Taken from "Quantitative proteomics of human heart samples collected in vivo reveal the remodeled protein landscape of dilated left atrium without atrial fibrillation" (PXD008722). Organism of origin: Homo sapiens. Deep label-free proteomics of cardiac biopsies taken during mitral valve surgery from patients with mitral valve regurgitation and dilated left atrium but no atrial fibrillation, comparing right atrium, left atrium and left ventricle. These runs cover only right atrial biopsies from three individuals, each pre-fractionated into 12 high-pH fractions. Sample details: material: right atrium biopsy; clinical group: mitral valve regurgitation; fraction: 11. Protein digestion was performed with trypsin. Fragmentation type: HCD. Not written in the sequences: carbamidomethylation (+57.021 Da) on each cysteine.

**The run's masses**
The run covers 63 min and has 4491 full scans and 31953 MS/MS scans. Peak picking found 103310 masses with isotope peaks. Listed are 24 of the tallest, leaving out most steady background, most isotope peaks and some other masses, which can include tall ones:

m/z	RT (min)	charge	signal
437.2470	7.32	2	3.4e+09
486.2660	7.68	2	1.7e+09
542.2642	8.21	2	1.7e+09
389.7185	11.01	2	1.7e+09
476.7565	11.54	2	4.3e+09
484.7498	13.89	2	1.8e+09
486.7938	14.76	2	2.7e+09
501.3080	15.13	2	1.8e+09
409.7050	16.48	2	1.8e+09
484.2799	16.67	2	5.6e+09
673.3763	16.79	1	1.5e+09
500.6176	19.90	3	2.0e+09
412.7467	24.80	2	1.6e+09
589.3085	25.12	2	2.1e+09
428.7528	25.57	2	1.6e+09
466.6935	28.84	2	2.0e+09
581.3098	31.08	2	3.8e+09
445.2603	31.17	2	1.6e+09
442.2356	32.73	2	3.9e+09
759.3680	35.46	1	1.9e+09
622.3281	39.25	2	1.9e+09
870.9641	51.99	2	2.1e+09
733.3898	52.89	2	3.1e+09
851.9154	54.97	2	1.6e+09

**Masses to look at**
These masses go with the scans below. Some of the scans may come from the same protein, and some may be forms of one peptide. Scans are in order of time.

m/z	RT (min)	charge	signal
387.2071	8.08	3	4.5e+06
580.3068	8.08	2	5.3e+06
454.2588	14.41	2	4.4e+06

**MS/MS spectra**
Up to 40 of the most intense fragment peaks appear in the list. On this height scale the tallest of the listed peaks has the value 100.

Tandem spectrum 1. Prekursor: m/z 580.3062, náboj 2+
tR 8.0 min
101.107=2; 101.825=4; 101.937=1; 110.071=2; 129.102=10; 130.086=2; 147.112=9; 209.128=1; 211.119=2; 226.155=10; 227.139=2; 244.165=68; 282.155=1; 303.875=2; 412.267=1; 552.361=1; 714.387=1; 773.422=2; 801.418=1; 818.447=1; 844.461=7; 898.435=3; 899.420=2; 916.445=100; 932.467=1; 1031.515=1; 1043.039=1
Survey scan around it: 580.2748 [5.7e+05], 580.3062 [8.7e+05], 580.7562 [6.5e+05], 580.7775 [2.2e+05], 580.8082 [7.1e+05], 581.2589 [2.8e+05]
Sequence: ARALSTNSDPK (99%)
Source protein: 3-oxoacyl-[acyl-carrier-protein] synthase, mitochondrial (OXSM, Q9NWU1)
Fragment matches:
101.107,imm K
129.102,y1-18
130.086,y1-17
147.112,y1
211.119,b2-17
226.155,y2-18
227.139,y2-17
244.165,y2
282.155,b3-17
412.267,b4
714.387,b7
773.422,a8
801.418,b8
898.435,b9-18
899.420,b9-17
916.445,b9
932.467,y9

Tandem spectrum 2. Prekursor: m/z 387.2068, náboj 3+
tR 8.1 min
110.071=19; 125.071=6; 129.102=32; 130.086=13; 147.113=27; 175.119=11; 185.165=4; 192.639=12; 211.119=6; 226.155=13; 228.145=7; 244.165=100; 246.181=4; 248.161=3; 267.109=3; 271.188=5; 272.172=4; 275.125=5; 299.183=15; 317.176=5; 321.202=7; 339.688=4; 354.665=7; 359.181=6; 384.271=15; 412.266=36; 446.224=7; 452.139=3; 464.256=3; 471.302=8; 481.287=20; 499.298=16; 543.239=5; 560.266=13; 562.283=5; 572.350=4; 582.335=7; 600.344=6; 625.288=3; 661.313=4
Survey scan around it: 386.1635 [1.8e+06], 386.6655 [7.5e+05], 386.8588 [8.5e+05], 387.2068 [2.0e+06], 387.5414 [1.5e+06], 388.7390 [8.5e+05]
The same neutral mass as scan 1, in a different charge state and at about the same time. Shared peaks include that scan's b4, y1 and y2.
Sequence: ARALSTNSDPK (99%)
Source protein: 3-oxoacyl-[acyl-carrier-protein] synthase, mitochondrial (OXSM, Q9NWU1)
Fragment matches:
129.102,y1-18
130.086,y1-17
147.113,y1
211.119,b2-17
226.155,y2-18
228.145,b2
244.165,y2
271.188,a3
299.183,b3
384.271,a4
412.266,b4
446.224,y4
471.302,a5
481.287,b5-18
499.298,b5
543.239,y5-17
560.266,y5
572.350,a6
582.335,b6-18
600.344,b6
661.313,y6

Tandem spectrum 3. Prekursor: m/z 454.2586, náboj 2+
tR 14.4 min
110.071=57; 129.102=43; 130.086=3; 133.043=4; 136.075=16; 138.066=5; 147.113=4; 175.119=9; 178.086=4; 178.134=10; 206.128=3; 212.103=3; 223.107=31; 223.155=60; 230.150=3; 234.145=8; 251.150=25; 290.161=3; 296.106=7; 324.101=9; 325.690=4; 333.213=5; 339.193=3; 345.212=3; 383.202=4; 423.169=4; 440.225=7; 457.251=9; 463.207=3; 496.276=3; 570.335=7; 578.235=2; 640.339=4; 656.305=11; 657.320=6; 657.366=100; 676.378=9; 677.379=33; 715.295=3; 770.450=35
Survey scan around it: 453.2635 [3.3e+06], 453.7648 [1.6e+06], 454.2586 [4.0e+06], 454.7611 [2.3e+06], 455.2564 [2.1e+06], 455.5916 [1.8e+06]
Sequence: HISIGPQR (99%)
Source protein: Synemin (SYNM, O15061)
Fragment matches:
110.071,imm H
175.119,y1
223.155,a2
251.150,b2
383.202,y3-17
440.225,y4-17
457.251,y4
570.335,y5
640.339,y6-17
657.366,y6
770.450,y7

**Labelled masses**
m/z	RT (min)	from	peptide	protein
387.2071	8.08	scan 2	ARALSTNSDPK	OXSM
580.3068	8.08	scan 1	ARALSTNSDPK	OXSM
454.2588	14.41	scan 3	HISIGPQR	SYNM